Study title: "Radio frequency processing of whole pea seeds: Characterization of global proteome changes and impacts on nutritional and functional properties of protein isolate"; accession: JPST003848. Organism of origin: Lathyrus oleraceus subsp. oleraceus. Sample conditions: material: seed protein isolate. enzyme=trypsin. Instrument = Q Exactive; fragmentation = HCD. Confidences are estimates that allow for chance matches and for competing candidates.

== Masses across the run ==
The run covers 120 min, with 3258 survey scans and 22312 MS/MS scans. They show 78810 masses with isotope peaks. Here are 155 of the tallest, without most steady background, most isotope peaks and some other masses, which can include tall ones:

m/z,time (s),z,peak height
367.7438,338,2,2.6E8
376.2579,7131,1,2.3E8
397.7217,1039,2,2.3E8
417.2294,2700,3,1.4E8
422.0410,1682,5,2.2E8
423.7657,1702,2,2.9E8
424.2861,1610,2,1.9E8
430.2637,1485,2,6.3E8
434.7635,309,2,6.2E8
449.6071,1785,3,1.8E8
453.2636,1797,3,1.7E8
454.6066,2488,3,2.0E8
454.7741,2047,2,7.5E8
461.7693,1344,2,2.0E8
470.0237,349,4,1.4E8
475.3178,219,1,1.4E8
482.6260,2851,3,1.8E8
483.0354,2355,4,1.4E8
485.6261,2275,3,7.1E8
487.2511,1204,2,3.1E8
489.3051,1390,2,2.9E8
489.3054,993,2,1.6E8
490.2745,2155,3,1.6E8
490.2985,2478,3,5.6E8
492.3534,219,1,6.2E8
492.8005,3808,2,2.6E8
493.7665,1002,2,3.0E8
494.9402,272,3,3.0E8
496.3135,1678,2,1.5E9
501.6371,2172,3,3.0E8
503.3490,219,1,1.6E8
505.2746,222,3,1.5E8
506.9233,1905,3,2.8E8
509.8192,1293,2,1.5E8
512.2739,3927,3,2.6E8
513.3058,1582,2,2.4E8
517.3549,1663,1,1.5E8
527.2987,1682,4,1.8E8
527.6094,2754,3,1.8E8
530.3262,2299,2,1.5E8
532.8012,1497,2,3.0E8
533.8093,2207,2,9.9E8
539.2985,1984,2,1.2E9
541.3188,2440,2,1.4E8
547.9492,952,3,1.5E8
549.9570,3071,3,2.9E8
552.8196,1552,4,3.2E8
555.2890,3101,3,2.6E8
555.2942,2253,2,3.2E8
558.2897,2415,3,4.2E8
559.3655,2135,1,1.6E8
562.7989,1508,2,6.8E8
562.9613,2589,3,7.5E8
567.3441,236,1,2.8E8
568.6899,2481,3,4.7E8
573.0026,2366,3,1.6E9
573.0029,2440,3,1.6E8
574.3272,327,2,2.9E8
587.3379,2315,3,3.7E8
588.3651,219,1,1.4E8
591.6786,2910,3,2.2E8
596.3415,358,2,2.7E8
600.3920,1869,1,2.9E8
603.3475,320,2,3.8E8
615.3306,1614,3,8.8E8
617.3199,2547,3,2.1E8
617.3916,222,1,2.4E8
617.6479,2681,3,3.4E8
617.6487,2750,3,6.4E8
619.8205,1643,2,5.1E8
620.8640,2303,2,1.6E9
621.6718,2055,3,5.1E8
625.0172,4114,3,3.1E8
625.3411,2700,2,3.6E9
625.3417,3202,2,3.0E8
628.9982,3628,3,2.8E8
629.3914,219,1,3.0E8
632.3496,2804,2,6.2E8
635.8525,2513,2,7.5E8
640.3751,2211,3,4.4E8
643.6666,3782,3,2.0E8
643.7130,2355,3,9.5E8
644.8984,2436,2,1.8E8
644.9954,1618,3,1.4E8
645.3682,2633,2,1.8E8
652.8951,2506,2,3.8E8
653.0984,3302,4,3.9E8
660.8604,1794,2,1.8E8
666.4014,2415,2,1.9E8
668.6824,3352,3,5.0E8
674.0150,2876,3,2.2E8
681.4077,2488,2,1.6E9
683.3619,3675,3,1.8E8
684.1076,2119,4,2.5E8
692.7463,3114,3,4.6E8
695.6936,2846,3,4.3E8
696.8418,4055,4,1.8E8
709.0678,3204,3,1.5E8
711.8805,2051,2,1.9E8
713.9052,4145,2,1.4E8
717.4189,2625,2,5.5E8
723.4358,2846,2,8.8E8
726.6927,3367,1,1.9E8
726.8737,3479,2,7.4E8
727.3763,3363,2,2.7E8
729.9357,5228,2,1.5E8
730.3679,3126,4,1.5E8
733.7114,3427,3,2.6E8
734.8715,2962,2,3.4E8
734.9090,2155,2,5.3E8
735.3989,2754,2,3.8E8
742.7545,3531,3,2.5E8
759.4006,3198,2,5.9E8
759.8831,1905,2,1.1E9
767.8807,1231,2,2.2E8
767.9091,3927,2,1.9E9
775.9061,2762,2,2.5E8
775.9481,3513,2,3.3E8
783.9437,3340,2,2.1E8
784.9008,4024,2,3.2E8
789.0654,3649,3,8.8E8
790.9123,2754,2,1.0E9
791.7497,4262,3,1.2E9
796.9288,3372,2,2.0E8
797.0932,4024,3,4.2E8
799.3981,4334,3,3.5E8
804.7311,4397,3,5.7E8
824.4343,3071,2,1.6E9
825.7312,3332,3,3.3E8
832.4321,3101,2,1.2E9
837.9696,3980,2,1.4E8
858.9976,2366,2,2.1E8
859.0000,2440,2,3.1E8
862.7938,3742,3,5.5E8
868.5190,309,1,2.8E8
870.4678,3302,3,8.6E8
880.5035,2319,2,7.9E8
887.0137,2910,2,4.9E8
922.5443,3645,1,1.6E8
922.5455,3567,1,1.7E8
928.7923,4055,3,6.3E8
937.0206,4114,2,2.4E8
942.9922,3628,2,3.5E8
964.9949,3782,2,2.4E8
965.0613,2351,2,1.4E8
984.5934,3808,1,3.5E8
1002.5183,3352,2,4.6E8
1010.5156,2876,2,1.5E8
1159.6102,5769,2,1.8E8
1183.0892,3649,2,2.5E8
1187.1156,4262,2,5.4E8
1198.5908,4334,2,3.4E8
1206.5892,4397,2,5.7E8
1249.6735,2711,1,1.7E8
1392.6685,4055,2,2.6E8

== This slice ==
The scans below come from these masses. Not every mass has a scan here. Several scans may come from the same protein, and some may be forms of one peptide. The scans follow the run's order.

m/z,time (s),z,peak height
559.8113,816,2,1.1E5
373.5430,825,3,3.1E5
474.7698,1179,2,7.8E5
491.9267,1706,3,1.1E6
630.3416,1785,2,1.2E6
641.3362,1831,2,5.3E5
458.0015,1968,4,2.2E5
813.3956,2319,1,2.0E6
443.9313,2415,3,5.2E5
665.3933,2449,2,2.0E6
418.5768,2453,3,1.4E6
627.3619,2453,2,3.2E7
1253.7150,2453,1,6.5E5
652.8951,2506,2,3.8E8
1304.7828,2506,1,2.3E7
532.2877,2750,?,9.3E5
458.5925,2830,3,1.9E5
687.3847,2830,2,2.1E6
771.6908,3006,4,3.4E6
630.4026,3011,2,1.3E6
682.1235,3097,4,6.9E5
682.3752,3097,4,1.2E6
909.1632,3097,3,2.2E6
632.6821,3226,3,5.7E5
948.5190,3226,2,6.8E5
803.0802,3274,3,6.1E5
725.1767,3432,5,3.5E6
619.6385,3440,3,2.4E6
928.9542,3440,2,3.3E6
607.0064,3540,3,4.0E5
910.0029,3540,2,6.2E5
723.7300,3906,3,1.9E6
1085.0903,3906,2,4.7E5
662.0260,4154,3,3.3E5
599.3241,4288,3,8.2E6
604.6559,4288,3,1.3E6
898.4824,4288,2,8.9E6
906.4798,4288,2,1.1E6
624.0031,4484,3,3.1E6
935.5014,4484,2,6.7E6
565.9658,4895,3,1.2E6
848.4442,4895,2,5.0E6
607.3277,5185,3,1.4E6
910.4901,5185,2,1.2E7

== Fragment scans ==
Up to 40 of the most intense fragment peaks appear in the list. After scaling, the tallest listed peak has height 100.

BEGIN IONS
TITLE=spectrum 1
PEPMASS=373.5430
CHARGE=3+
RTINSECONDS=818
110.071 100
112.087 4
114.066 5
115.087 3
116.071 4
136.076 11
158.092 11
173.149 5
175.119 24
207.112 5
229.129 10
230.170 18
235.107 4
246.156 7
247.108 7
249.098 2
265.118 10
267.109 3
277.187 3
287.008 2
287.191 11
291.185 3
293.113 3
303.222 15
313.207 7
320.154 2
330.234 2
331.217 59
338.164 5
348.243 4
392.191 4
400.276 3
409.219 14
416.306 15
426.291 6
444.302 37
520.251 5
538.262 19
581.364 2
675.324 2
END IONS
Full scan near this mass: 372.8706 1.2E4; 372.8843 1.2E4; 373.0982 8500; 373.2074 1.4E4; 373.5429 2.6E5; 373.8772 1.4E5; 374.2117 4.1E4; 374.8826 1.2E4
Rank 1: [TMT6plex]-TIHEYAR
ID confidence: very strong
Other contenders: none
Source protein: Alpha-1,4 glucan phosphorylase (KIW84_011729, A0A9D5BFS4)
Peak annotations:
imm. H 110.071
b(1) 331.217
b(2) 444.302
y(1) 175.119
y(4) 538.262
tag ion 230.170
a(2) 416.306
a(1) 303.222
y(3) 409.219
y(1)-NH3 158.092
imm. Y 136.076
y(2)-NH3 229.129
internal EY-CO 265.118
y(2) 246.156
b(2)-H2O 426.291
internal YA-CO 207.112
y(4)-H2O 520.251
y(5)^2 338.164
internal YA 235.107
y(3)-NH3 392.191
imm. R-NH3 112.087
b(3)^2 291.185
internal HE 267.109
internal EY 293.113
b(3) 581.364
y(5) 675.324
internal HE-H2O 249.098

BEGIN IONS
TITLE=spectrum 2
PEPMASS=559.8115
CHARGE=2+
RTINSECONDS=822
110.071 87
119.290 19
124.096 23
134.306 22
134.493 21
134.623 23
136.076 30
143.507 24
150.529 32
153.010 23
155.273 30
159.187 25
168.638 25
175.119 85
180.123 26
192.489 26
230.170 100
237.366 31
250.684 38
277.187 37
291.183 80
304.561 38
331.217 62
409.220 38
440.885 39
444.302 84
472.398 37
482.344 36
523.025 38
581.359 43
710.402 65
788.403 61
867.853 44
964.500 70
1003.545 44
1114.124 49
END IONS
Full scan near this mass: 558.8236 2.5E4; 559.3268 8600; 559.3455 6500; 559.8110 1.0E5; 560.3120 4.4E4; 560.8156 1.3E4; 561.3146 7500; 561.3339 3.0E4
The same neutral mass as scan 1, at another charge and at about the same time. The peaks in common include scan 1's b(1), b(2), b(3), y(1) and y(3).
Rank 1: [TMT6plex]-TIHEYAR
ID confidence: strong
Other contenders: none
Source protein: Alpha-1,4 glucan phosphorylase (KIW84_011729, A0A9D5BFS4)
Peak annotations:
tag ion 230.170
imm. H 110.071
y(1) 175.119
b(2) 444.302
b(4) 710.402
b(1) 331.217
y(6) 788.403
b(3) 581.359
y(3) 409.220
imm. Y 136.076

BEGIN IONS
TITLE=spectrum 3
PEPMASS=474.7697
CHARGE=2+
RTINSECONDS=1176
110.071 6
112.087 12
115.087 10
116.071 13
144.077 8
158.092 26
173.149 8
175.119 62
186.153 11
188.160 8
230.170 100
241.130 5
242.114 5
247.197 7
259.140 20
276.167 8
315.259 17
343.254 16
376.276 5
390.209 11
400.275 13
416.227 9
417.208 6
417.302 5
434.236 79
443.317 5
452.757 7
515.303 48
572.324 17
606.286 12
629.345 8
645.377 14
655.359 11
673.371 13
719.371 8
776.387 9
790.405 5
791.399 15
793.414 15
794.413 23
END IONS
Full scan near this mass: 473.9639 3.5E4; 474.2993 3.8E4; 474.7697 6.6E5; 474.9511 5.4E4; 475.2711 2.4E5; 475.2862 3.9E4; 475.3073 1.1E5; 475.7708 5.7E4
Rank 1: [TMT6plex]-LGDGTTR
ID confidence: very strong
Other contenders: none
Source protein: Vacuolar proton pump subunit B (KIW84_066255, A0A9D4WFA1)
Peak annotations:
tag ion 230.170
y(4) 434.236
y(1) 175.119
b(3) 515.303
y(1)-NH3 158.092
y(2)-NH3 259.140
a(1) 315.259
b(4) 572.324
b(1) 343.254
a(5) 645.377
b(2) 400.275
b(5) 673.371
y(6) 606.286
imm. R-NH3 112.087
b(5)-H2O 655.359
y(4)-H2O 416.227
y(2) 276.167
y(4)-NH3 417.208

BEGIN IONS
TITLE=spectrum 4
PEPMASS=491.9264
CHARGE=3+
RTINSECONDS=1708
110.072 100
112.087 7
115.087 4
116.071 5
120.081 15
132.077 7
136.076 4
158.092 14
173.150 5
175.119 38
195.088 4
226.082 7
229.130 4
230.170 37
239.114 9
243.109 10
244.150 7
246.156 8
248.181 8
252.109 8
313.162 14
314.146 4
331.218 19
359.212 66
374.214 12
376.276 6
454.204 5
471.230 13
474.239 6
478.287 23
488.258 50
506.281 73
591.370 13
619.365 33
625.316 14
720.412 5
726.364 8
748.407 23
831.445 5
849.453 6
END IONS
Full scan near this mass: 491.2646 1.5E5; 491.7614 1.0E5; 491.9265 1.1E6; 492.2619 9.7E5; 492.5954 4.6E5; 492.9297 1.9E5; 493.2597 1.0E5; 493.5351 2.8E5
Rank 1: [TMT6plex]-EFLETHNQAR
ID confidence: very strong
Other contenders: none
Source protein: Sts14 protein (KIW84_042744, A0A9D4XGC1)
Peak annotations:
imm. H 110.072
b(2) 506.281
b(1) 359.212
y(4) 488.258
y(1) 175.119
tag ion 230.170
b(3) 619.365
a(2) 478.287
b(4) 748.407
a(1) 331.218
imm. F 120.081
y(5)^2 313.162
y(5) 625.316
y(1)-NH3 158.092
y(4)-NH3 471.230
a(3) 591.370
y(3) 374.214
internal NQ 243.109
internal TH 239.114
y(2) 246.156
y(6) 726.364
internal HN 252.109
imm. R-NH3 112.087
b(5) 849.453
a(4) 720.412
b(5)-H2O 831.445
y(2)-NH3 229.130
internal NQA 314.146

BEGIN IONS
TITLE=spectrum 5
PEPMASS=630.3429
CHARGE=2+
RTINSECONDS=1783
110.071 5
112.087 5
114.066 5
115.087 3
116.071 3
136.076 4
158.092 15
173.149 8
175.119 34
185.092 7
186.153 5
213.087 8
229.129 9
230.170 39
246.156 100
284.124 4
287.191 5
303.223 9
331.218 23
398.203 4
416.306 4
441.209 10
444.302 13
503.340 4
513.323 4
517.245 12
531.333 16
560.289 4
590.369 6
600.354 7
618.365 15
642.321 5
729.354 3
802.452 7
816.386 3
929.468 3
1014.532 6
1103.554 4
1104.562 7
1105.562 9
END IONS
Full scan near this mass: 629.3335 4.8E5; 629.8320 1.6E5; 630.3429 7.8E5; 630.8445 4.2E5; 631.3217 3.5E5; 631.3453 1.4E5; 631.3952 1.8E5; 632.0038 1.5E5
Rank 1: [TMT6plex]-TLSSPSPDAR
ID confidence: very strong
Other contenders: none
Source protein: Importin subunit beta-1 (KIW84_070679, A0A9D4ZUS0)
Peak annotations:
y(2) 246.156
tag ion 230.170
y(1) 175.119
b(1) 331.218
b(3) 531.333
y(1)-NH3 158.092
b(4) 618.365
b(2) 444.302
y(4)-NH3 441.209
a(1) 303.223
y(2)-NH3 229.129
internal PD 213.087
b(6) 802.452
b(4)-H2O 600.354
internal SP 185.092
a(4) 590.369
b(8) 1014.532
y(6) 642.321
imm. R-NH3 112.087
a(2) 416.306
a(3) 503.340
internal PDA 284.124
b(3)-H2O 513.323
y(8) 816.386
y(9) 929.468
y(7) 729.354

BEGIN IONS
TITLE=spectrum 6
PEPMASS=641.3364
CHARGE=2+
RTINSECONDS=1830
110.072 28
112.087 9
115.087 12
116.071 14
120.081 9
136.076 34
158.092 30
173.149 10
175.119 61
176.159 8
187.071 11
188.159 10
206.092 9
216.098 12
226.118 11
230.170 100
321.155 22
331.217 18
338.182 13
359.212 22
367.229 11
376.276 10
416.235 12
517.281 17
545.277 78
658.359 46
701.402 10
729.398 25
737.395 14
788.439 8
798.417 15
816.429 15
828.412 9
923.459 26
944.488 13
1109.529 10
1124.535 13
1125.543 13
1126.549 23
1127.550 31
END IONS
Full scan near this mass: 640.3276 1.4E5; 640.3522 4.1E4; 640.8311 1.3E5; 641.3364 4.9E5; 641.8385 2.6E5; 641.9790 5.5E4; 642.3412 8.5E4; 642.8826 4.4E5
Rank 1: [TMT6plex]-EGELASQYR
ID confidence: very strong
Other contenders: none
Source protein: Formate dehydrogenase, mitochondrial (KIW84_011478, A0A9D5BF11)
Peak annotations:
tag ion 230.170
b(3) 545.277
y(1) 175.119
b(4) 658.359
imm. Y 136.076
y(1)-NH3 158.092
y(8) 923.459
b(5) 729.398
b(1) 359.212
y(2)-NH3 321.155
a(1) 331.217
a(3) 517.281
b(6) 816.429
b(6)-H2O 798.417
y(6) 737.395
b(7) 944.488
y(2) 338.182
internal SQ 216.098
b(2) 416.235
internal GE 187.071
a(5) 701.402
imm. R-NH3 112.087
a(6) 788.439

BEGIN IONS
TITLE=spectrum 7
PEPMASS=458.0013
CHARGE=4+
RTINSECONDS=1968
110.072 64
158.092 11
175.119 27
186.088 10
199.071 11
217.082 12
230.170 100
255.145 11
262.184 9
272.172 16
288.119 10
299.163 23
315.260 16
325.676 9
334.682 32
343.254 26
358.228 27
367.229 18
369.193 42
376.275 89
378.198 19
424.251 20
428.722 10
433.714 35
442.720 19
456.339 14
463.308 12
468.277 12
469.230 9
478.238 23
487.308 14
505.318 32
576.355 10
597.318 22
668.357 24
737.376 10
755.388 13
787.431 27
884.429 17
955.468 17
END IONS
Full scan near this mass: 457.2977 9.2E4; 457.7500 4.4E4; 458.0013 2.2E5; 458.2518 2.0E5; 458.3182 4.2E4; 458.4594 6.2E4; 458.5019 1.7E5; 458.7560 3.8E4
Rank 1: [TMT6plex]-HTEASEALANAEK[TMT6plex]
ID confidence: very strong
Other contenders: none
Source protein: Alpha-1,4 glucan phosphorylase (KIW84_011729, A0A9D5BFS4)
Peak annotations:
tag ion 230.170
y(1) 376.275
imm. H 110.072
b(5)-H2O^2 369.193
b(6)-H2O^2 433.714
y(2) 505.318
b(4)^2 334.682
b(4) 668.357
b(3)^2 299.163
b(7)^2 478.238
b(3) 597.318
b(5)^2 378.198
b(6)^2 442.720
b(1) 367.229
b(6) 884.429
b(7) 955.468
y(2)-H2O 487.308
b(5) 755.388
internal SE 217.082
b(2) 468.277
internal AN-CO 158.092
internal SE-H2O 199.071
b(5)-H2O 737.376
internal AN 186.088
internal EAS 288.119
y(3) 576.355
b(7)-H2O^2 469.230
b(4)-H2O^2 325.676

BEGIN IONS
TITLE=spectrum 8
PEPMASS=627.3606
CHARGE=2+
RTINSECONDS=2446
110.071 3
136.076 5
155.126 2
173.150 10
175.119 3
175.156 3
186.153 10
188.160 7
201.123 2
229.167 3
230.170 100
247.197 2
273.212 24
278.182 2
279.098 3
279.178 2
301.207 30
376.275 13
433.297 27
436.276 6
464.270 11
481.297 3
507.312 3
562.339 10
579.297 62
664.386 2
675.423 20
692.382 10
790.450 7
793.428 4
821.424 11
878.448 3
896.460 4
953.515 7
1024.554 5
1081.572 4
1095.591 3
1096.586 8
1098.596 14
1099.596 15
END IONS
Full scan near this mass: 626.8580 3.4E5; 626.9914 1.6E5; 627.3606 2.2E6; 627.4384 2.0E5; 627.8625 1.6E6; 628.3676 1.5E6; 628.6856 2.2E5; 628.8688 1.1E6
Rank 1: [TMT6plex]-AYDLEGK[TMT6plex]
ID confidence: very strong
Other contenders: none
Source protein: Formate dehydrogenase, mitochondrial (KIW84_011478, A0A9D5BF11)
Peak annotations:
tag ion 230.170
b(3) 579.297
b(1) 301.207
y(2) 433.297
a(1) 273.212
y(4) 675.423
y(1) 376.275
b(5) 821.424
b(2) 464.270
y(3) 562.339
b(4) 692.382
y(6) 953.515
y(5) 790.450
a(2) 436.276
imm. Y 136.076
a(5) 793.428
b(6) 878.448
internal YD 279.098
a(4) 664.386

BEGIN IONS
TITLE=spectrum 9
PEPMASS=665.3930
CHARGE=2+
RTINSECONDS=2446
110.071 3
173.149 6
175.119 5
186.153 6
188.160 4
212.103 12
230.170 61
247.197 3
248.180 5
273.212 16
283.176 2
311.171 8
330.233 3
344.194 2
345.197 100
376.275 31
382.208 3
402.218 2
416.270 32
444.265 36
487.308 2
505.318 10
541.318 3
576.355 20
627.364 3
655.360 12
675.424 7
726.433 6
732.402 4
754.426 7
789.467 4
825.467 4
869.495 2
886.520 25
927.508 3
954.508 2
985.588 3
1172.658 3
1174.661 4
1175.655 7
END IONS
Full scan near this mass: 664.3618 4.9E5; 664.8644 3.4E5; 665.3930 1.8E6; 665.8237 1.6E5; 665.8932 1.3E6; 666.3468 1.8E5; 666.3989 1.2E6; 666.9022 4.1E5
Rank 1: [TMT6plex]-DVPNVAEK[TMT6plex]
ID confidence: very strong
Other contenders: none
Source protein: Importin subunit beta-1 (KIW84_070679, A0A9D4ZUS0)
Peak annotations:
b(1) 345.197
tag ion 230.170
b(2) 444.265
a(2) 416.270
y(1) 376.275
y(6) 886.520
y(3) 576.355
b(4) 655.360
internal PN 212.103
y(2) 505.318
internal VPN 311.171
b(5) 754.426
y(4) 675.424
a(5) 726.433
y(5) 789.467
b(6) 825.467
y(7) 985.588
internal PNVA 382.208
a(4) 627.364
b(3) 541.318
y(6)-NH3 869.495
b(7) 954.508
y(2)-H2O 487.308

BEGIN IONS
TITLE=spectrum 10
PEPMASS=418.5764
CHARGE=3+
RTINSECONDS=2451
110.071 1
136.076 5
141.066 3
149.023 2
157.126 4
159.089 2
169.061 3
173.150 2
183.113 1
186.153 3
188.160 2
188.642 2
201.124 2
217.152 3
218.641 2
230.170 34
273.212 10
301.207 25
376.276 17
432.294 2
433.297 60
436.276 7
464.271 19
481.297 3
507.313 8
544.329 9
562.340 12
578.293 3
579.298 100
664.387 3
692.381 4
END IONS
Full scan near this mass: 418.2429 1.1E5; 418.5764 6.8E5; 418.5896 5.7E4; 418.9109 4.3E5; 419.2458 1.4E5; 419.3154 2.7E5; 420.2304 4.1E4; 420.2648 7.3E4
Same neutral mass as scan 8, in a different charge state and at about the same time. The peaks in common include scan 8's b(1), b(2), b(3), b(4), y(1), y(2) and y(3).
Rank 1: [TMT6plex]-AYDLEGK[TMT6plex]
ID confidence: very strong
Other contenders: none
Source protein: Formate dehydrogenase, mitochondrial (KIW84_011478, A0A9D5BF11)
Peak annotations:
b(3) 579.298
y(2) 433.297
tag ion 230.170
b(1) 301.207
b(2) 464.271
y(1) 376.276
y(3) 562.340
a(1) 273.212
y(3)-H2O 544.329
a(2) 436.276
imm. Y 136.076
b(4) 692.381
y(2)^2 217.152
a(4) 664.387
y(1)^2 188.642

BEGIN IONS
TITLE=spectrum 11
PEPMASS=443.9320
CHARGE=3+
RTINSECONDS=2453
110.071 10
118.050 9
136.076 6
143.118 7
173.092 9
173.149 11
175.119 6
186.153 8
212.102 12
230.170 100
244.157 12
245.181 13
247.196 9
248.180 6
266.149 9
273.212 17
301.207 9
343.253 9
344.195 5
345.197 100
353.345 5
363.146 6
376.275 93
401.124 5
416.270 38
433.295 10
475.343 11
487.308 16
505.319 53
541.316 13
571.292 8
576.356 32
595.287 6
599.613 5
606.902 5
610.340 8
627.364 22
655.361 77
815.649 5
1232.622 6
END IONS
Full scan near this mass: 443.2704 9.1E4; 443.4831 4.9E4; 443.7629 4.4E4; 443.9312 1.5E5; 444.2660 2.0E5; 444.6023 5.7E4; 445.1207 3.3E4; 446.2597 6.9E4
Same neutral mass as scan 9, in a different charge state and at about the same time. Recurring here: scan 9's b(1), b(3), b(4), y(1), y(2) and y(3).
Rank 1: [TMT6plex]-DVPNVAEK[TMT6plex]
ID confidence: very strong
Other contenders: none
Source protein: Importin subunit beta-1 (KIW84_070679, A0A9D4ZUS0)
Peak annotations:
tag ion 230.170
b(1) 345.197
y(1) 376.275
b(4) 655.361
y(2) 505.319
a(2) 416.270
y(3) 576.356
a(4) 627.364
y(2)-H2O 487.308
b(3) 541.316
internal PN 212.102
y(2)-H2O^2 244.157

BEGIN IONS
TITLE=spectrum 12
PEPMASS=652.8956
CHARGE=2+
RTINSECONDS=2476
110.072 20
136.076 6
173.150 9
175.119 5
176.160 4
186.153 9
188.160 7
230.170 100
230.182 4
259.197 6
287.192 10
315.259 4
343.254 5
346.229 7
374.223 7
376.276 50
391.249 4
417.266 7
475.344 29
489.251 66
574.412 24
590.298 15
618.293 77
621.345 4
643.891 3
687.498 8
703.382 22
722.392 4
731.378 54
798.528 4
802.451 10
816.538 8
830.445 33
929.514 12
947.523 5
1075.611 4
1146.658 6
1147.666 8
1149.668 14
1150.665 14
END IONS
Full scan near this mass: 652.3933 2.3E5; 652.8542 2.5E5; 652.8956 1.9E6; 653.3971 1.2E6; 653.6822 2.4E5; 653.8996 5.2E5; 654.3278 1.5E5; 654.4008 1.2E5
Rank 1: [TMT6plex]-GSDEIVVK[TMT6plex]
ID confidence: very strong
Other contenders: none
Source protein: DNA/RNA-binding protein Alba-like domain-containing protein (KIW84_052054, A0A9D5AGX4)
Peak annotations:
tag ion 230.170
b(4) 618.293
b(3) 489.251
b(5) 731.378
y(1) 376.276
b(6) 830.445
y(2) 475.344
y(3) 574.412
a(5) 703.382
a(4) 590.298
b(7) 929.514
a(6) 802.451
b(1) 287.192
y(5) 816.538
y(4) 687.498
a(2) 346.229
b(2) 374.223
a(1) 259.197
y(5)-H2O 798.528
precursor-H2O^2 643.891

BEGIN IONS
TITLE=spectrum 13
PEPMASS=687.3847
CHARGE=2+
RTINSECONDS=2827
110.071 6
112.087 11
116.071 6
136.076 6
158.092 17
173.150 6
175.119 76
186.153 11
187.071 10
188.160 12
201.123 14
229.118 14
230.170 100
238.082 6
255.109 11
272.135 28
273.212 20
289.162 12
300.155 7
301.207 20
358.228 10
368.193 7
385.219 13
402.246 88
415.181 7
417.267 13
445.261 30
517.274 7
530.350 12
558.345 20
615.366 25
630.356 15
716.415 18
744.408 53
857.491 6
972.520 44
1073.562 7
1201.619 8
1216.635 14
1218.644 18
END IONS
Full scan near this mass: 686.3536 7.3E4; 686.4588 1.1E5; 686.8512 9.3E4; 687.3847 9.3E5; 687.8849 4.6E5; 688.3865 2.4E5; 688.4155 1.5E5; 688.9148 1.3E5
Rank 1: [TMT6plex]-AGSLGEIDINR
ID confidence: very strong
Other contenders: none
Source protein: Enoyl reductase (ER) domain-containing protein (KIW84_071086, A0A9D4ZVF1)
Peak annotations:
tag ion 230.170
y(3) 402.246
y(1) 175.119
b(6) 744.408
b(8) 972.520
b(3) 445.261
y(2)-NH3 272.135
b(5) 615.366
a(1) 273.212
b(1) 301.207
b(4) 558.345
a(6) 716.415
y(1)-NH3 158.092
y(5) 630.356
internal ID 229.118
internal SL 201.123
y(3)-NH3 385.219
a(3) 417.267
a(4) 530.350
y(2) 289.162
imm. R-NH3 112.087
internal GE 187.071
b(2) 358.228
internal LGE 300.155
y(10) 1073.562
internal GEID 415.181
y(4) 517.274
b(7) 857.491

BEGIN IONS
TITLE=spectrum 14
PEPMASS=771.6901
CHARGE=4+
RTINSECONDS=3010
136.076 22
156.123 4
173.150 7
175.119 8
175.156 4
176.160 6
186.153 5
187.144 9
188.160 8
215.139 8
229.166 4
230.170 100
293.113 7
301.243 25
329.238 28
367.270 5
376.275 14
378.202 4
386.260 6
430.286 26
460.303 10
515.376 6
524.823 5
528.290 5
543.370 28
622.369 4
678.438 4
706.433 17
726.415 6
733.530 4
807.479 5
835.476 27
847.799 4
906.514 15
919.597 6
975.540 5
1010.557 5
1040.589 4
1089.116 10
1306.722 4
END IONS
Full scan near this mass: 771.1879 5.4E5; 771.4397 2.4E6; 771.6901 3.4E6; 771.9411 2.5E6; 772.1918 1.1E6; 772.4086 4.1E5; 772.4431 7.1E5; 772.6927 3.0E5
Rank 1: [TMT6plex]-VTLYEAPSETK[TMT6plex]VEEEGEK[TMT6plex]K[TMT6plex] with an M+1 precursor
ID confidence: very strong
Other contenders: none
Source protein: Dehydrin (KIW84_050139, A0A9D5AE83)
Peak annotations:
tag ion 230.170
b(1) 329.238
b(3) 543.370
b(5) 835.476
b(2) 430.286
a(1) 301.243
imm. Y 136.076
b(4) 706.433
b(6) 906.514
y(1) 376.275
y(4)^2 460.303
y(13)^2 1089.116
internal TL-CO 187.144
internal TL 215.139
internal YE 293.113
y(13)^3 726.415
y(4) 919.597
a(3) 515.376
y(5)^2 524.823
y(2)^2 367.270
a(5) 807.479
y(7) 1306.722
y(12)^2 1040.589
a(4) 678.438
y(2) 733.530
internal TLY 378.202

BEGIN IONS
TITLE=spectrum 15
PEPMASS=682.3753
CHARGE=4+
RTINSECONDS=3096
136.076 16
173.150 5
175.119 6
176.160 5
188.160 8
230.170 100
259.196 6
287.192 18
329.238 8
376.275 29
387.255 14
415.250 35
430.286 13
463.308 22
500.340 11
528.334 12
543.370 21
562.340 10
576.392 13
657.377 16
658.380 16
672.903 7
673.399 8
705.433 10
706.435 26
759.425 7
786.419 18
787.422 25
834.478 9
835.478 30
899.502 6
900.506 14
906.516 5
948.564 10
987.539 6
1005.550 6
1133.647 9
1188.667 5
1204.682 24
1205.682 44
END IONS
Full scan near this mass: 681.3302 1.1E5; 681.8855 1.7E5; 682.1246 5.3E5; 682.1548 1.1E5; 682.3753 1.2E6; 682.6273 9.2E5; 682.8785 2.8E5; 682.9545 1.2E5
Rank 1: [TMT6plex]-VTLYEAPSETK[TMT6plex]VEEEGEK[TMT6plex] with an M+1 precursor
ID confidence: strong
Other contenders: none
Source protein: Dehydrin (KIW84_050139, A0A9D5AE83)
Peak annotations:
tag ion 230.170
b(5) 835.478
y(1) 376.275
b(4) 706.435
b(3) 543.370
imm. Y 136.076
b(2) 430.286
y(3) 562.340
b(1) 329.238
b(6) 906.516

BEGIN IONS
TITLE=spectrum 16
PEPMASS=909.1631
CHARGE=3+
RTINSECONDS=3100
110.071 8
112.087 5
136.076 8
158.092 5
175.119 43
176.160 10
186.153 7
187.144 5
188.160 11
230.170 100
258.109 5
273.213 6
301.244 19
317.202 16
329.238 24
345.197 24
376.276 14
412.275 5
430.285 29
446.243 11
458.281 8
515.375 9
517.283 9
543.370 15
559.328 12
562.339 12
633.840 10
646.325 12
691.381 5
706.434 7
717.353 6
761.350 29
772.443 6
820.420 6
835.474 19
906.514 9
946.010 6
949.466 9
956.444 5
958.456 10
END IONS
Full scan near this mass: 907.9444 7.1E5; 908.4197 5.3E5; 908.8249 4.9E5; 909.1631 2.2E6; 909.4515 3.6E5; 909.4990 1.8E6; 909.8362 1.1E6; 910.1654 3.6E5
Rank 1: [TMT6plex]-VTLYEAPSETK[TMT6plex]VEEEGEK[TMT6plex]
ID confidence: very strong
Other contenders: none
Source protein: Dehydrin (KIW84_050139, A0A9D5AE83)
Peak annotations:
tag ion 230.170
b(2) 430.285
b(1) 329.238
a(1) 301.244
b(5) 835.474
b(3) 543.370
y(1) 376.276
y(3) 562.339
b(6) 906.514
y(6) 949.466
a(3) 515.375
imm. Y 136.076
b(4) 706.434
internal PSETK[TMT6plex] 772.443
y(5) 820.420
y(13)^2 946.010
b(2)-H2O 412.275
y(4) 691.381

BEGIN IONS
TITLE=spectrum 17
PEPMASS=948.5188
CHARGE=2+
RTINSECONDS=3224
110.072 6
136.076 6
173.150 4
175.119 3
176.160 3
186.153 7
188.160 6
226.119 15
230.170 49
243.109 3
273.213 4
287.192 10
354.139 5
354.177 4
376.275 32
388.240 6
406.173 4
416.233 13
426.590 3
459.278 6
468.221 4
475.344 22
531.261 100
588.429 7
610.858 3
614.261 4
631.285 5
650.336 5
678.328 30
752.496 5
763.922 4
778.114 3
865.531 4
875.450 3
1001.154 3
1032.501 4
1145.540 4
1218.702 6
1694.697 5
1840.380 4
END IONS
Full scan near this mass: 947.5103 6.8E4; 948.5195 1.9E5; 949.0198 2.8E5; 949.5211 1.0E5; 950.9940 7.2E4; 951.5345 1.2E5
Rank 1: [TMT6plex]-GEDFPQQNYIVK[TMT6plex]
ID confidence: very strong
Other contenders: none
Source protein: Formate dehydrogenase, mitochondrial (KIW84_011478, A0A9D5BF11)
Peak annotations:
b(3) 531.261
tag ion 230.170
y(1) 376.275
b(4) 678.328
y(2) 475.344
internal PQ 226.119
b(2) 416.233
b(1) 287.192
y(3) 588.429
a(2) 388.240
imm. Y 136.076
y(8) 1218.702
a(4) 650.336
internal PQQNY 631.285
internal PQQN 468.221
b(8) 1145.540
internal QNY 406.173
y(5) 865.531
internal PQQ 354.177
internal QN 243.109

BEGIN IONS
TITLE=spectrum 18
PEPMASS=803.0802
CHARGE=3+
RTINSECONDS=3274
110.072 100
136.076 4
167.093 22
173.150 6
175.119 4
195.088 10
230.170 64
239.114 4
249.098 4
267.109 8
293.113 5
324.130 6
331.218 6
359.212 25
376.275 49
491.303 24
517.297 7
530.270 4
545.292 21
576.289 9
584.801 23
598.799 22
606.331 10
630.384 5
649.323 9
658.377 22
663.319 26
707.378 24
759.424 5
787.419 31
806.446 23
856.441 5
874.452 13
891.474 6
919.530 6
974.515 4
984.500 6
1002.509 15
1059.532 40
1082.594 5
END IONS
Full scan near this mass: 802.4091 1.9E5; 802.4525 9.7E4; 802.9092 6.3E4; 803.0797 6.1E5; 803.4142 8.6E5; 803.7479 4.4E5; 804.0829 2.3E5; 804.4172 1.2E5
Rank 1: [TMT6plex]-EWLESQGHEYIVTDDK[TMT6plex]
ID confidence: very strong
Other contenders: none
Source protein: Formate dehydrogenase, mitochondrial (KIW84_011478, A0A9D5BF11)
Peak annotations:
imm. H 110.072
tag ion 230.170
y(1) 376.275
b(7) 1059.532
b(4) 787.419
b(9)^2 663.319
b(1) 359.212
y(4) 707.378
y(2) 491.303
y(5) 806.446
internal GH-CO 167.093
b(3) 658.377
b(8)^2 598.799
b(2) 545.292
b(6) 1002.509
b(5) 874.452
internal GH 195.088
y(3) 606.331
internal HE 267.109
a(2) 517.297
internal GHE 324.130
a(1) 331.218
b(6)-H2O 984.500
y(6) 919.530
y(7) 1082.594
a(4) 759.424
a(3) 630.384
b(5)-H2O 856.441
internal EY 293.113
internal HE-CO 239.114
internal HE-H2O 249.098
imm. Y 136.076
a(6) 974.515

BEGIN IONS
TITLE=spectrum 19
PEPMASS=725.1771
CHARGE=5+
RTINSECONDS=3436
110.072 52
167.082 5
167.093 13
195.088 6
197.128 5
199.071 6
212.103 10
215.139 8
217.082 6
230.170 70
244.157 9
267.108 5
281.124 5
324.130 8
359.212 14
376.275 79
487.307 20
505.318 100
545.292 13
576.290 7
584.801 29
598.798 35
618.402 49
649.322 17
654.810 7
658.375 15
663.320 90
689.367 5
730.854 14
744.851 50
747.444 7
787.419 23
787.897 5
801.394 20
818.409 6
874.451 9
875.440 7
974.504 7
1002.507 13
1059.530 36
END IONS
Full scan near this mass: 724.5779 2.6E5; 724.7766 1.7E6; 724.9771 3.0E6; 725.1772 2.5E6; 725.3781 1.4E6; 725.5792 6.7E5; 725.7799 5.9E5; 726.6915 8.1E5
Rank 1: [TMT6plex]-EWLESQGHEYIVTDDK[TMT6plex]EGPNSELEK[TMT6plex] with an M+2 precursor
ID confidence: very strong
Other contenders: none
Source protein: Formate dehydrogenase, mitochondrial (KIW84_011478, A0A9D5BF11)
Peak annotations:
y(2) 505.318
b(9)^2 663.320
y(1) 376.275
tag ion 230.170
imm. H 110.072
b(10)^2 744.851
y(3) 618.402
b(7) 1059.530
b(8)^2 598.798
b(4) 787.419
b(11)^2 801.394
y(2)-H2O 487.307
b(3) 658.375
b(1) 359.212
internal GH-CO 167.093
b(2) 545.292
b(6) 1002.507
internal PN 212.103
y(2)-H2O^2 244.157
b(5) 874.451
internal GHE 324.130
y(4) 747.444
b(9)-NH3^2 654.810
internal ES-H2O 199.071
internal ES 217.082
internal GH 195.088
internal TDDK[TMT6plex] 689.367
internal HE 267.108

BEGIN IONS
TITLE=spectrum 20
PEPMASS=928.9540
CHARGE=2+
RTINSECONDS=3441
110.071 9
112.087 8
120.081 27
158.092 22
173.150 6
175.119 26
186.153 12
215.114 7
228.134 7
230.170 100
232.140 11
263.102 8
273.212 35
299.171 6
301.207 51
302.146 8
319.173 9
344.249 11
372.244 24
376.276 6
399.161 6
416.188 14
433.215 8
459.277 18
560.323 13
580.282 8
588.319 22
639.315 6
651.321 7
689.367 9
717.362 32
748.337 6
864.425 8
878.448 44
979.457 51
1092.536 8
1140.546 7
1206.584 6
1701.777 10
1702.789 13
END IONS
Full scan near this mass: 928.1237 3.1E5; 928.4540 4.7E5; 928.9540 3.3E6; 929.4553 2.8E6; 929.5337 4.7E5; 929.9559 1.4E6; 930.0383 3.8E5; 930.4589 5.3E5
Rank 1: [TMT6plex]-AASEEFDLNAFNSGR
ID confidence: very strong
Other contenders: none
Source protein: Alpha-1,4 glucan phosphorylase (KIW84_011729, A0A9D5BFS4)
Peak annotations:
tag ion 230.170
b(7) 979.457
b(1) 301.207
y(8) 878.448
a(1) 273.212
b(5) 717.362
imm. F 120.081
y(1) 175.119
b(2) 372.244
b(4) 588.319
y(1)-NH3 158.092
b(3) 459.277
y(4)-NH3 416.188
a(4) 560.323
a(2) 344.249
y(2) 232.140
y(3) 319.173
a(5) 689.367
imm. R-NH3 112.087
y(3)-NH3 302.146
b(6) 864.425
y(5) 580.282
y(4) 433.215
internal FD 263.102
b(8) 1092.536
y(2)-NH3 215.114
y(6) 651.321
y(10) 1140.546
internal LN 228.134
internal LNA 299.171
y(7)-NH3 748.337
b(9) 1206.584

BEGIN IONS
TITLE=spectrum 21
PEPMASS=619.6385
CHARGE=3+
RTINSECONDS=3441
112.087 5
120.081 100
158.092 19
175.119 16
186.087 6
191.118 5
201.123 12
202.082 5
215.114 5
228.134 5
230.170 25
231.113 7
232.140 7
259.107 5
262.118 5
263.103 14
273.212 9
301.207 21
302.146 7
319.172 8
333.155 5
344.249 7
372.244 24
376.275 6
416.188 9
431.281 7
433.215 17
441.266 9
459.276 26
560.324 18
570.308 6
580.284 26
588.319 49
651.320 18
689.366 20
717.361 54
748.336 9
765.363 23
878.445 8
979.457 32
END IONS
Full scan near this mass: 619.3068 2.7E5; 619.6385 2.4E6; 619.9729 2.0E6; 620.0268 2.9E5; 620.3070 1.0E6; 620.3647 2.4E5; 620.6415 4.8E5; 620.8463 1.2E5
The same neutral mass as scan 20, at another charge and at about the same time. Shared peaks include scan 20's b(7), y(1), y(2), y(3), y(4), y(5), y(6) and y(8).
Rank 1: [TMT6plex]-AASEEFDLNAFNSGR
ID confidence: very strong
Other contenders: none
Source protein: Alpha-1,4 glucan phosphorylase (KIW84_011729, A0A9D5BFS4)
Peak annotations:
imm. F 120.081
b(5) 717.361
b(4) 588.319
b(7) 979.457
y(5) 580.284
b(3) 459.276
tag ion 230.170
b(2) 372.244
y(7) 765.363
b(1) 301.207
a(5) 689.366
y(1)-NH3 158.092
a(4) 560.324
y(6) 651.320
y(4) 433.215
y(1) 175.119
internal FD 263.103
y(4)-NH3 416.188
y(7)-NH3 748.336
b(3)-H2O 441.266
a(1) 273.212
y(3) 319.172
y(8) 878.445
y(3)-NH3 302.146
y(2) 232.140
a(3) 431.281
a(2) 344.249
internal NA 186.087
b(4)-H2O 570.308
internal NAF 333.155
imm. R-NH3 112.087
internal FN 262.118
y(2)-NH3 215.114
internal LN 228.134
internal NS 202.082

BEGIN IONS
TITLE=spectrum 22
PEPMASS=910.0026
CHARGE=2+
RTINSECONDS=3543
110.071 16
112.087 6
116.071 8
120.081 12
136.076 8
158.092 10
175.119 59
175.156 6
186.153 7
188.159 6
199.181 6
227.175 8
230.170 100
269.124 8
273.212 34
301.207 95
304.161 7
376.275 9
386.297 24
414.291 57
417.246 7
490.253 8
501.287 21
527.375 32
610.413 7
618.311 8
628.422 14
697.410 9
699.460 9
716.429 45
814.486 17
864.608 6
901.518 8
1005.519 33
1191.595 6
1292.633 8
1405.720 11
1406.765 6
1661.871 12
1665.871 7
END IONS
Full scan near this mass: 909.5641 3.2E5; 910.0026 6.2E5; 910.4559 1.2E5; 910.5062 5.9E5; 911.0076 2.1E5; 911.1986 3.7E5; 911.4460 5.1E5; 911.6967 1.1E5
Rank 1: [TMT6plex]-AILTADSSDSVIIER
ID confidence: very strong
Other contenders: none
Source protein: DPP6 N-terminal domain-like protein (KIW84_052592, A0A9D4WS58)
Peak annotations:
tag ion 230.170
b(1) 301.207
y(1) 175.119
b(2) 414.291
y(6) 716.429
a(1) 273.212
y(9) 1005.519
b(3) 527.375
a(2) 386.297
b(6) 814.486
b(4) 628.422
y(13) 1405.720
y(1)-NH3 158.092
b(5) 699.460
y(12) 1292.633
internal IL 227.175
b(7) 901.518
y(3) 417.246
b(4)-H2O 610.413
y(2) 304.161
imm. R-NH3 112.087
y(11) 1191.595
internal IL-CO 199.181

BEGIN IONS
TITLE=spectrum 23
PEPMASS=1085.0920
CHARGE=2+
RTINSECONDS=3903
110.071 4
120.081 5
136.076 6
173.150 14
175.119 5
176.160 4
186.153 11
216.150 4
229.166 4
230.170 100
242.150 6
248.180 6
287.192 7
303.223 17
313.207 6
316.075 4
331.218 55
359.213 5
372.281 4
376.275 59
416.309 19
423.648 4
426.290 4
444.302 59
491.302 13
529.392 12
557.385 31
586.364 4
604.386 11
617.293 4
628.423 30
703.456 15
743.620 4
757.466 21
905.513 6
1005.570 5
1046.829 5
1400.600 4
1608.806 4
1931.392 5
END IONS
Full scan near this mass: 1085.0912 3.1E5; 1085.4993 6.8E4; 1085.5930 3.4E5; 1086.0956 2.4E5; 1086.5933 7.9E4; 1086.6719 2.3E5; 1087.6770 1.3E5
Rank 1: [TMT6plex]-TIIAEYGTADSDVLDK[TMT6plex]
ID confidence: very strong
Other contenders: none
Source protein: Alpha-1,4 glucan phosphorylase (KIW84_011729, A0A9D5BFS4)
Peak annotations:
tag ion 230.170
y(1) 376.275
b(2) 444.302
b(1) 331.218
b(3) 557.385
b(4) 628.423
b(5) 757.466
a(2) 416.309
a(1) 303.223
y(4) 703.456
y(2) 491.302
a(3) 529.392
y(3) 604.386
y(6) 905.513
imm. Y 136.076
b(2)-H2O 426.290

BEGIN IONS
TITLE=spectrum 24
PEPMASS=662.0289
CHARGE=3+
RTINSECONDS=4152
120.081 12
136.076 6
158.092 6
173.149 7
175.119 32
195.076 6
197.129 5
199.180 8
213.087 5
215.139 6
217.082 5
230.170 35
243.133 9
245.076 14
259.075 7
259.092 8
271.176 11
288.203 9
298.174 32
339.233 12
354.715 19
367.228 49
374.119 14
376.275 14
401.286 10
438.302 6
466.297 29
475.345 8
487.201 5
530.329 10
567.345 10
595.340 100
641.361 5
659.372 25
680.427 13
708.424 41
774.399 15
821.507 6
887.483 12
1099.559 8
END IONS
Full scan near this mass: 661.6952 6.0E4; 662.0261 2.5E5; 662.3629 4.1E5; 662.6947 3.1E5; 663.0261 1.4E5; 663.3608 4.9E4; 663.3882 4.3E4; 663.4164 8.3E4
Rank 1: [TMT6plex]-HVEIIEM[Oxidation]IDEELIR
ID confidence: very strong
Other contenders: none
Source protein: Alpha-1,4 glucan phosphorylase (KIW84_011729, A0A9D5BFS4)
Peak annotations:
b(3) 595.340
b(1) 367.228
b(4) 708.424
tag ion 230.170
b(3)^2 298.174
y(1) 175.119
b(2) 466.297
y(5) 659.372
b(4)^2 354.715
y(6) 774.399
internal DEE 374.119
internal DE 245.076
a(4) 680.427
y(7) 887.483
a(1) 339.233
y(2)-NH3 271.176
y(4) 530.329
y(3) 401.286
a(3) 567.345
y(2) 288.203
internal EI 243.133
internal EE 259.092
y(9)-CH4SO 1099.559
b(5) 821.507
internal EI-CO 215.139
y(1)-NH3 158.092
a(2) 438.302
internal DE-CO 217.082
internal IDEE 487.201
y(5)-H2O 641.361

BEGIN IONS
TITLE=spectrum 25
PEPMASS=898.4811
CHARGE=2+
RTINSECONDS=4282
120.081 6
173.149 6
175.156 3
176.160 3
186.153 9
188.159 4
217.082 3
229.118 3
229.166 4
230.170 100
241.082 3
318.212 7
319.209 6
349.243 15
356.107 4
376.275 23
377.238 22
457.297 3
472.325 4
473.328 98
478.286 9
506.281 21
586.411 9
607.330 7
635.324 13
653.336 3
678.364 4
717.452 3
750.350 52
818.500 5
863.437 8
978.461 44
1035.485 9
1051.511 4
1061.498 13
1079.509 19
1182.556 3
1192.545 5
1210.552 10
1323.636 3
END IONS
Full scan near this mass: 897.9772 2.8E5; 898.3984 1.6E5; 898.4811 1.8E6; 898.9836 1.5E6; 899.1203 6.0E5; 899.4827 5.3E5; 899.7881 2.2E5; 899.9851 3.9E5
Rank 1: [TMT6plex]-FEEDLDTMLPK[TMT6plex]
ID confidence: very strong
Other contenders: none
Source protein: Formate dehydrogenase, mitochondrial (KIW84_011478, A0A9D5BF11)
Peak annotations:
tag ion 230.170
y(2) 473.328
b(4) 750.350
b(6) 978.461
y(1) 376.275
b(1) 377.238
b(2) 506.281
b(7) 1079.509
a(1) 349.243
b(7)-H2O 1061.498
b(3) 635.324
b(8) 1210.552
y(3) 586.411
a(2) 478.286
b(5) 863.437
a(3) 607.330
imm. F 120.081
y(5) 818.500
b(8)-H2O 1192.545
a(7) 1051.511
b(9) 1323.636
a(8) 1182.556
internal DT 217.082
internal DL 229.118
y(4) 717.452

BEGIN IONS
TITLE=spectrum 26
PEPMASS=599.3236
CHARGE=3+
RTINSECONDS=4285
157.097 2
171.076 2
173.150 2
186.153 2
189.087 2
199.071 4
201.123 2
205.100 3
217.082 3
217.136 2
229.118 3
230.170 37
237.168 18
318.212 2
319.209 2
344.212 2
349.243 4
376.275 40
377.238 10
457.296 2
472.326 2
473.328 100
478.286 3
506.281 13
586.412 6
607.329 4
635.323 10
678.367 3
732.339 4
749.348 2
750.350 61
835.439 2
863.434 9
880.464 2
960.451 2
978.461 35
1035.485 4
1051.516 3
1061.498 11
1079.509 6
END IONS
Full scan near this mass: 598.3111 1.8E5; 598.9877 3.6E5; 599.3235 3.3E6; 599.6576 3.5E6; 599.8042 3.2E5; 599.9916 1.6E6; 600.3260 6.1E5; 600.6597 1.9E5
The same neutral mass as scan 25, at another charge and at about the same time. Shared peaks include that scan's b(3), b(4), b(5), b(6), b(7), y(1), y(2) and y(3).
Rank 1: [TMT6plex]-FEEDLDTMLPK[TMT6plex]
ID confidence: very strong
Other contenders: none
Source protein: Formate dehydrogenase, mitochondrial (KIW84_011478, A0A9D5BF11)
Peak annotations:
y(2) 473.328
b(4) 750.350
y(1) 376.275
tag ion 230.170
b(6) 978.461
y(2)^2 237.168
b(2) 506.281
b(7)-H2O 1061.498
b(3) 635.323
b(1) 377.238
b(5) 863.434
b(7) 1079.509
y(3) 586.412
a(1) 349.243
internal DT-H2O 199.071
a(3) 607.329
b(4)-H2O 732.339
a(2) 478.286
internal DT 217.082
internal DL 229.118
a(7) 1051.516
internal DL-CO 201.123
a(5) 835.439
b(6)-H2O 960.451
internal DT-CO 189.087

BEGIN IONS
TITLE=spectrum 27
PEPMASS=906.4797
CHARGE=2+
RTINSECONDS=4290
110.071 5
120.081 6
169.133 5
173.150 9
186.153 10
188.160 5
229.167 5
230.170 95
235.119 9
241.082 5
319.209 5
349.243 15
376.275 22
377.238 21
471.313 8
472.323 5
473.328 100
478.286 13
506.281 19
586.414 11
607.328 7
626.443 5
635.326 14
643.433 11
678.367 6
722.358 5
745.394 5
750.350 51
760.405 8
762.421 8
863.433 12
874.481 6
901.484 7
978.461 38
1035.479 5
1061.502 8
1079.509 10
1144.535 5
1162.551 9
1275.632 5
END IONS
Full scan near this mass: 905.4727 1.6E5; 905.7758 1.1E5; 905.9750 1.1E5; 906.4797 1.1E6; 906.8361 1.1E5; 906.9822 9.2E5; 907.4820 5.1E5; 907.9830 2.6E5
Relative to scan 26, the neutral mass is about 16.00 Da heavier. Shared peaks include that scan's b(3), b(4), b(5), b(6), b(7), y(1), y(2) and y(3).
Rank 1: [TMT6plex]-FEEDLDTM[Oxidation]LPK[TMT6plex]
ID confidence: very strong
Other contenders: none
Source protein: Formate dehydrogenase, mitochondrial (KIW84_011478, A0A9D5BF11)
Peak annotations:
y(2) 473.328
tag ion 230.170
b(4) 750.350
b(6) 978.461
y(1) 376.275
b(1) 377.238
b(2) 506.281
a(1) 349.243
b(3) 635.326
a(2) 478.286
b(5) 863.433
y(3) 586.414
b(7) 1079.509
b(8)-CH4SO 1162.551
b(7)-H2O 1061.502
a(3) 607.328
imm. F 120.081
precursor-CH4SO^2 874.481
b(9)-CH4SO 1275.632
a(4) 722.358

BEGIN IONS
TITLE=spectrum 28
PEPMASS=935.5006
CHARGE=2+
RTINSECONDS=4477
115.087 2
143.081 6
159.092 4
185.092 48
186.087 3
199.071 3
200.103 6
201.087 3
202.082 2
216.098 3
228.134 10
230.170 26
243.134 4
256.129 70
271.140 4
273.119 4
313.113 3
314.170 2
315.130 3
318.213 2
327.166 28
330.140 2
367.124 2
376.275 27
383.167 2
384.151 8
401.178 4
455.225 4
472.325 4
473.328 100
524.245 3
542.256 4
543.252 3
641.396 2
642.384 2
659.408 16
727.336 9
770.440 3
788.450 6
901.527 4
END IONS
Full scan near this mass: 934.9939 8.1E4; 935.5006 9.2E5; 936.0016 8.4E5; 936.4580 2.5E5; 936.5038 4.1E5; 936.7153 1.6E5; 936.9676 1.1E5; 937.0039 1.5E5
Rank 1: [Acetyl]-AAAAQSNAELLEWPK[TMT6plex]
ID confidence: very strong
Other contenders: none
Source protein: Lactoylglutathione lyase (KIW84_014886, A0A9D5BNS8)
Peak annotations:
y(2) 473.328
b(3) 256.129
b(2) 185.092
b(4) 327.166
y(1) 376.275
tag ion 230.170
y(3) 659.408
a(3) 228.134
b(8) 727.336
internal AQ 200.103
y(4) 788.450
internal AA 143.081
internal SNA 273.119
imm. W 159.092
internal AAQ 271.140
y(5) 901.527
b(5) 455.225
internal AQSN 401.178
b(6) 542.256
internal EL 243.134
internal QS 216.098
b(6)-H2O 524.245
y(4)-H2O 770.440
internal NA 186.087
internal AE 201.087
internal NAE 315.130
internal AA-CO 115.087
internal AEL 314.170
internal SN 202.082
y(3)-H2O 641.396
internal QSN 330.140
y(3)-NH3 642.384

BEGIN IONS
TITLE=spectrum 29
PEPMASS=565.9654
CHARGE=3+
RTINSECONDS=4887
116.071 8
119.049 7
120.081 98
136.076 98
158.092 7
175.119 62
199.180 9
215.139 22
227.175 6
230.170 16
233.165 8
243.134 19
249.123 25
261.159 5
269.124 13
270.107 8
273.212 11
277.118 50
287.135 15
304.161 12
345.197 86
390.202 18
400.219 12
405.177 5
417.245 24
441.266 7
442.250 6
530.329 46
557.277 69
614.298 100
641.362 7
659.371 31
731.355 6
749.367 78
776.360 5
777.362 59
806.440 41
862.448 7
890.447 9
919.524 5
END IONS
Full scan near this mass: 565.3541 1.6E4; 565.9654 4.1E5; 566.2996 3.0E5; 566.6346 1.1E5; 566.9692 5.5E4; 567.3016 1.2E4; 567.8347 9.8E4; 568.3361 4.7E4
Rank 1: [TMT6plex]-DPDGYIFEILER
ID confidence: very strong
Other contenders: none
Source protein: Lactoylglutathione lyase (KIW84_014886, A0A9D5BNS8)
Peak annotations:
b(4) 614.298
imm. Y 136.076
imm. F 120.081
b(1) 345.197
a(5) 749.367
b(3) 557.277
y(1) 175.119
b(5) 777.362
internal FE 277.118
y(4) 530.329
y(6) 806.440
y(5) 659.371
internal FE-CO 249.123
y(3) 417.245
internal EI-CO 215.139
internal EI 243.134
internal IFE 390.202
tag ion 230.170
y(2)-NH3 287.135
y(3)-NH3 400.219
y(2) 304.161
internal IL-CO 199.180
b(6) 890.447
internal IF-CO 233.165
internal PDG 270.107
y(5)-H2O 641.362
y(1)-NH3 158.092
a(6) 862.448
b(2) 442.250
internal IL 227.175
internal IF 261.159
y(7) 919.524

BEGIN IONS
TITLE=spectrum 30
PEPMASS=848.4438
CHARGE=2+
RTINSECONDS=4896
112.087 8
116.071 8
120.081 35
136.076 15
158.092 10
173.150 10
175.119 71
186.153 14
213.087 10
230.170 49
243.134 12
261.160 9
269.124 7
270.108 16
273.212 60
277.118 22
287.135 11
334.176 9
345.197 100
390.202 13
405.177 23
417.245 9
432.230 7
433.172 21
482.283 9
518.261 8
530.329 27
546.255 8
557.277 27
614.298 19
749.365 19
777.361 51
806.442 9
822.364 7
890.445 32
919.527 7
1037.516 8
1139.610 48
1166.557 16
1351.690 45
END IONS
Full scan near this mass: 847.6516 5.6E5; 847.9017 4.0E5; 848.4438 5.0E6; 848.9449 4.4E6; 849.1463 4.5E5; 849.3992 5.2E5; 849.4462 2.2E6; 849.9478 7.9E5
Same neutral mass as scan 29, at another charge and at about the same time. Shared peaks include that scan's b(4), b(5), b(6), y(1), y(3), y(4), y(6) and y(7).
Rank 1: [TMT6plex]-DPDGYIFEILER
ID confidence: very strong
Other contenders: none
Source protein: Lactoylglutathione lyase (KIW84_014886, A0A9D5BNS8)
Peak annotations:
b(1) 345.197
y(1) 175.119
b(5) 777.361
tag ion 230.170
y(9) 1139.610
y(11) 1351.690
imm. F 120.081
b(6) 890.445
b(3) 557.277
y(4) 530.329
internal FE 277.118
internal PDGY 433.172
b(4) 614.298
a(5) 749.365
b(8) 1166.557
internal PDG 270.108
imm. Y 136.076
internal IFE 390.202
internal EI 243.134
y(2)-NH3 287.135
internal PD 213.087
y(1)-NH3 158.092
internal IF 261.160
y(3) 417.245
internal GYI 334.176
y(6) 806.442
b(7) 1037.516
imm. R-NH3 112.087
internal PDGYI 546.255
y(7) 919.527

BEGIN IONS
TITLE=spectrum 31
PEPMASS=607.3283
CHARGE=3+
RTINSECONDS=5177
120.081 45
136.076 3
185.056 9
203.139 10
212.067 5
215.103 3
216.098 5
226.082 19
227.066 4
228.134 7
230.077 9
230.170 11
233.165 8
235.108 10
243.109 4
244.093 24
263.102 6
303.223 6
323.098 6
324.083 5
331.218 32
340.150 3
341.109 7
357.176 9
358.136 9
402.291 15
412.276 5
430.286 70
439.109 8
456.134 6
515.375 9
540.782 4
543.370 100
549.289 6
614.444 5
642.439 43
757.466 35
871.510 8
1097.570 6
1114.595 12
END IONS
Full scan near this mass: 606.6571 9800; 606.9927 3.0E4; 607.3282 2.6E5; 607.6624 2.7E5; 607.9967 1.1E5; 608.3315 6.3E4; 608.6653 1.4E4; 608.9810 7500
Rank 1: [TMT6plex]-TVLVDNQDFLNELA
ID confidence: very strong
Other contenders: none
Source protein: Lactoylglutathione lyase (KIW84_014886, A0A9D5BNS8)
Peak annotations:
b(3) 543.370
b(2) 430.286
imm. F 120.081
b(4) 642.439
b(5) 757.466
b(1) 331.218
internal QD 244.093
a(2) 402.291
b(8) 1114.595
tag ion 230.170
y(2) 203.139
internal DF-CO 235.108
internal LNE 357.176
a(3) 515.375
internal DNQ 358.136
internal DN 230.077
b(6) 871.510
internal LN 228.134
internal DF 263.102
a(1) 303.223
b(8)-NH3 1097.570
a(4) 614.444
internal QD-CO 216.098
b(2)-H2O 412.276
internal NQ 243.109
internal VD 215.103

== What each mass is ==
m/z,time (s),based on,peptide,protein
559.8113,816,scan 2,[TMT6plex]-TIHEYAR,"Alpha-1,4 glucan phosphorylase (A0A9D5BFS4)"
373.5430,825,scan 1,[TMT6plex]-TIHEYAR,"Alpha-1,4 glucan phosphorylase (A0A9D5BFS4)"
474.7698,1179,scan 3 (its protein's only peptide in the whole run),[TMT6plex]-LGDGTTR,Vacuolar proton pump subunit B (A0A9D4WFA1) (rests on one peptide)
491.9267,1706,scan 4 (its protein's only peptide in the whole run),[TMT6plex]-EFLETHNQAR,Sts14 protein (A0A9D4XGC1) (rests on one peptide)
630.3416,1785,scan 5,[TMT6plex]-TLSSPSPDAR,Importin subunit beta-1 (A0A9D4ZUS0)
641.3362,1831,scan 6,[TMT6plex]-EGELASQYR,"Formate dehydrogenase, mitochondrial (A0A9D5BF11)"
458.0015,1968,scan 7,[TMT6plex]-HTEASEALANAEK[TMT6plex],"Alpha-1,4 glucan phosphorylase (A0A9D5BFS4)"
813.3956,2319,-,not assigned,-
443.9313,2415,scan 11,[TMT6plex]-DVPNVAEK[TMT6plex],Importin subunit beta-1 (A0A9D4ZUS0)
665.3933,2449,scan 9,[TMT6plex]-DVPNVAEK[TMT6plex],Importin subunit beta-1 (A0A9D4ZUS0)
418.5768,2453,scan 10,[TMT6plex]-AYDLEGK[TMT6plex],"Formate dehydrogenase, mitochondrial (A0A9D5BF11)"
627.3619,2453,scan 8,[TMT6plex]-AYDLEGK[TMT6plex],"Formate dehydrogenase, mitochondrial (A0A9D5BF11)"
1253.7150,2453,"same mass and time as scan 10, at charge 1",[TMT6plex]-AYDLEGK[TMT6plex],"Formate dehydrogenase, mitochondrial (A0A9D5BF11)"
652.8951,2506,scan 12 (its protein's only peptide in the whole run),[TMT6plex]-GSDEIVVK[TMT6plex],DNA/RNA-binding protein Alba-like domain-containing protein (A0A9D5AGX4) (rests on one peptide)
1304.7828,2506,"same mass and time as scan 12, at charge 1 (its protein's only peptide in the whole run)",[TMT6plex]-GSDEIVVK[TMT6plex],DNA/RNA-binding protein Alba-like domain-containing protein (A0A9D5AGX4) (rests on one peptide)
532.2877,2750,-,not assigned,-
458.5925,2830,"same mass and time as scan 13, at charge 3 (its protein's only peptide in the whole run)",[TMT6plex]-AGSLGEIDINR,Enoyl reductase (ER) domain-containing protein (A0A9D4ZVF1) (rests on one peptide)
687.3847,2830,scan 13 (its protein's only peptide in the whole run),[TMT6plex]-AGSLGEIDINR,Enoyl reductase (ER) domain-containing protein (A0A9D4ZVF1) (rests on one peptide)
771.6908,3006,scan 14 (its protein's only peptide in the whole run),[TMT6plex]-VTLYEAPSETK[TMT6plex]VEEEGEK[TMT6plex]K[TMT6plex] with an M+1 precursor,Dehydrin (A0A9D5AE83) (rests on one peptide)
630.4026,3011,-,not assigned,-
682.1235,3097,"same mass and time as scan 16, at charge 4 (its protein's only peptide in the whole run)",[TMT6plex]-VTLYEAPSETK[TMT6plex]VEEEGEK[TMT6plex],Dehydrin (A0A9D5AE83) (rests on one peptide)
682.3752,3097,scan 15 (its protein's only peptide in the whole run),[TMT6plex]-VTLYEAPSETK[TMT6plex]VEEEGEK[TMT6plex] with an M+1 precursor,Dehydrin (A0A9D5AE83) (rests on one peptide)
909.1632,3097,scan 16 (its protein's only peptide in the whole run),[TMT6plex]-VTLYEAPSETK[TMT6plex]VEEEGEK[TMT6plex],Dehydrin (A0A9D5AE83) (rests on one peptide)
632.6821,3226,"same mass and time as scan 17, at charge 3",[TMT6plex]-GEDFPQQNYIVK[TMT6plex],"Formate dehydrogenase, mitochondrial (A0A9D5BF11)"
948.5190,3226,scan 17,[TMT6plex]-GEDFPQQNYIVK[TMT6plex],"Formate dehydrogenase, mitochondrial (A0A9D5BF11)"
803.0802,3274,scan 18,[TMT6plex]-EWLESQGHEYIVTDDK[TMT6plex],"Formate dehydrogenase, mitochondrial (A0A9D5BF11)"
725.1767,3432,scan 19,[TMT6plex]-EWLESQGHEYIVTDDK[TMT6plex]EGPNSELEK[TMT6plex] with an M+2 precursor,"Formate dehydrogenase, mitochondrial (A0A9D5BF11)"
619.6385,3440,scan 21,[TMT6plex]-AASEEFDLNAFNSGR,"Alpha-1,4 glucan phosphorylase (A0A9D5BFS4)"
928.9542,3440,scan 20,[TMT6plex]-AASEEFDLNAFNSGR,"Alpha-1,4 glucan phosphorylase (A0A9D5BFS4)"
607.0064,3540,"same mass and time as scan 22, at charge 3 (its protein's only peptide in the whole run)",[TMT6plex]-AILTADSSDSVIIER,DPP6 N-terminal domain-like protein (A0A9D4WS58) (rests on one peptide)
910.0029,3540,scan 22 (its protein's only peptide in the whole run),[TMT6plex]-AILTADSSDSVIIER,DPP6 N-terminal domain-like protein (A0A9D4WS58) (rests on one peptide)
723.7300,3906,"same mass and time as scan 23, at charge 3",[TMT6plex]-TIIAEYGTADSDVLDK[TMT6plex],"Alpha-1,4 glucan phosphorylase (A0A9D5BFS4)"
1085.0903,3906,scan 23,[TMT6plex]-TIIAEYGTADSDVLDK[TMT6plex],"Alpha-1,4 glucan phosphorylase (A0A9D5BFS4)"
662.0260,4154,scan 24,[TMT6plex]-HVEIIEM[Oxidation]IDEELIR,"Alpha-1,4 glucan phosphorylase (A0A9D5BFS4)"
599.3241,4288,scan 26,[TMT6plex]-FEEDLDTMLPK[TMT6plex],"Formate dehydrogenase, mitochondrial (A0A9D5BF11)"
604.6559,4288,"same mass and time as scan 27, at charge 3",[TMT6plex]-FEEDLDTM[Oxidation]LPK[TMT6plex],"Formate dehydrogenase, mitochondrial (A0A9D5BF11)"
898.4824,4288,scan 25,[TMT6plex]-FEEDLDTMLPK[TMT6plex],"Formate dehydrogenase, mitochondrial (A0A9D5BF11)"
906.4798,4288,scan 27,[TMT6plex]-FEEDLDTM[Oxidation]LPK[TMT6plex],"Formate dehydrogenase, mitochondrial (A0A9D5BF11)"
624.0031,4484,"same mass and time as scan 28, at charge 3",[Acetyl]-AAAAQSNAELLEWPK[TMT6plex],Lactoylglutathione lyase (A0A9D5BNS8)
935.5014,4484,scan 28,[Acetyl]-AAAAQSNAELLEWPK[TMT6plex],Lactoylglutathione lyase (A0A9D5BNS8)
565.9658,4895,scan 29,[TMT6plex]-DPDGYIFEILER,Lactoylglutathione lyase (A0A9D5BNS8)
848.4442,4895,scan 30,[TMT6plex]-DPDGYIFEILER,Lactoylglutathione lyase (A0A9D5BNS8)
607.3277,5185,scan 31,[TMT6plex]-TVLVDNQDFLNELA,Lactoylglutathione lyase (A0A9D5BNS8)
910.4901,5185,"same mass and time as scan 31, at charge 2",[TMT6plex]-TVLVDNQDFLNELA,Lactoylglutathione lyase (A0A9D5BNS8)

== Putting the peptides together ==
- Scans 1, 2, 7, 20, 21, 23 and 24: 5 peptides of Alpha-1,4 glucan phosphorylase (KIW84_011729, A0A9D5BFS4). These scans cover residues 319-346, 466-495 and 978-984 of its 995 residues.
- Scans 5, 9 and 11: 2 peptides of Importin subunit beta-1 (KIW84_070679, A0A9D4ZUS0). These scans cover residues 100-109 and 469-476 of its 873 residues.
- Scans 6, 8, 10, 17, 18, 19, 25, 26 and 27: 6 peptides of Formate dehydrogenase, mitochondrial (KIW84_011478, A0A9D5BF11). These scans cover residues 59-83, 184-190, 235-245 and 356-376 of its 376 residues.
- Scans 14, 15 and 16: 2 peptides of Dehydrin (KIW84_050139, A0A9D5AE83). These scans cover residues 56-74 of its 216 residues.
- Scans 28, 29, 30 and 31: 3 peptides of Lactoylglutathione lyase (KIW84_014886, A0A9D5BNS8). These scans cover residues 2-16, 134-145 and 274-287 of its 287 residues.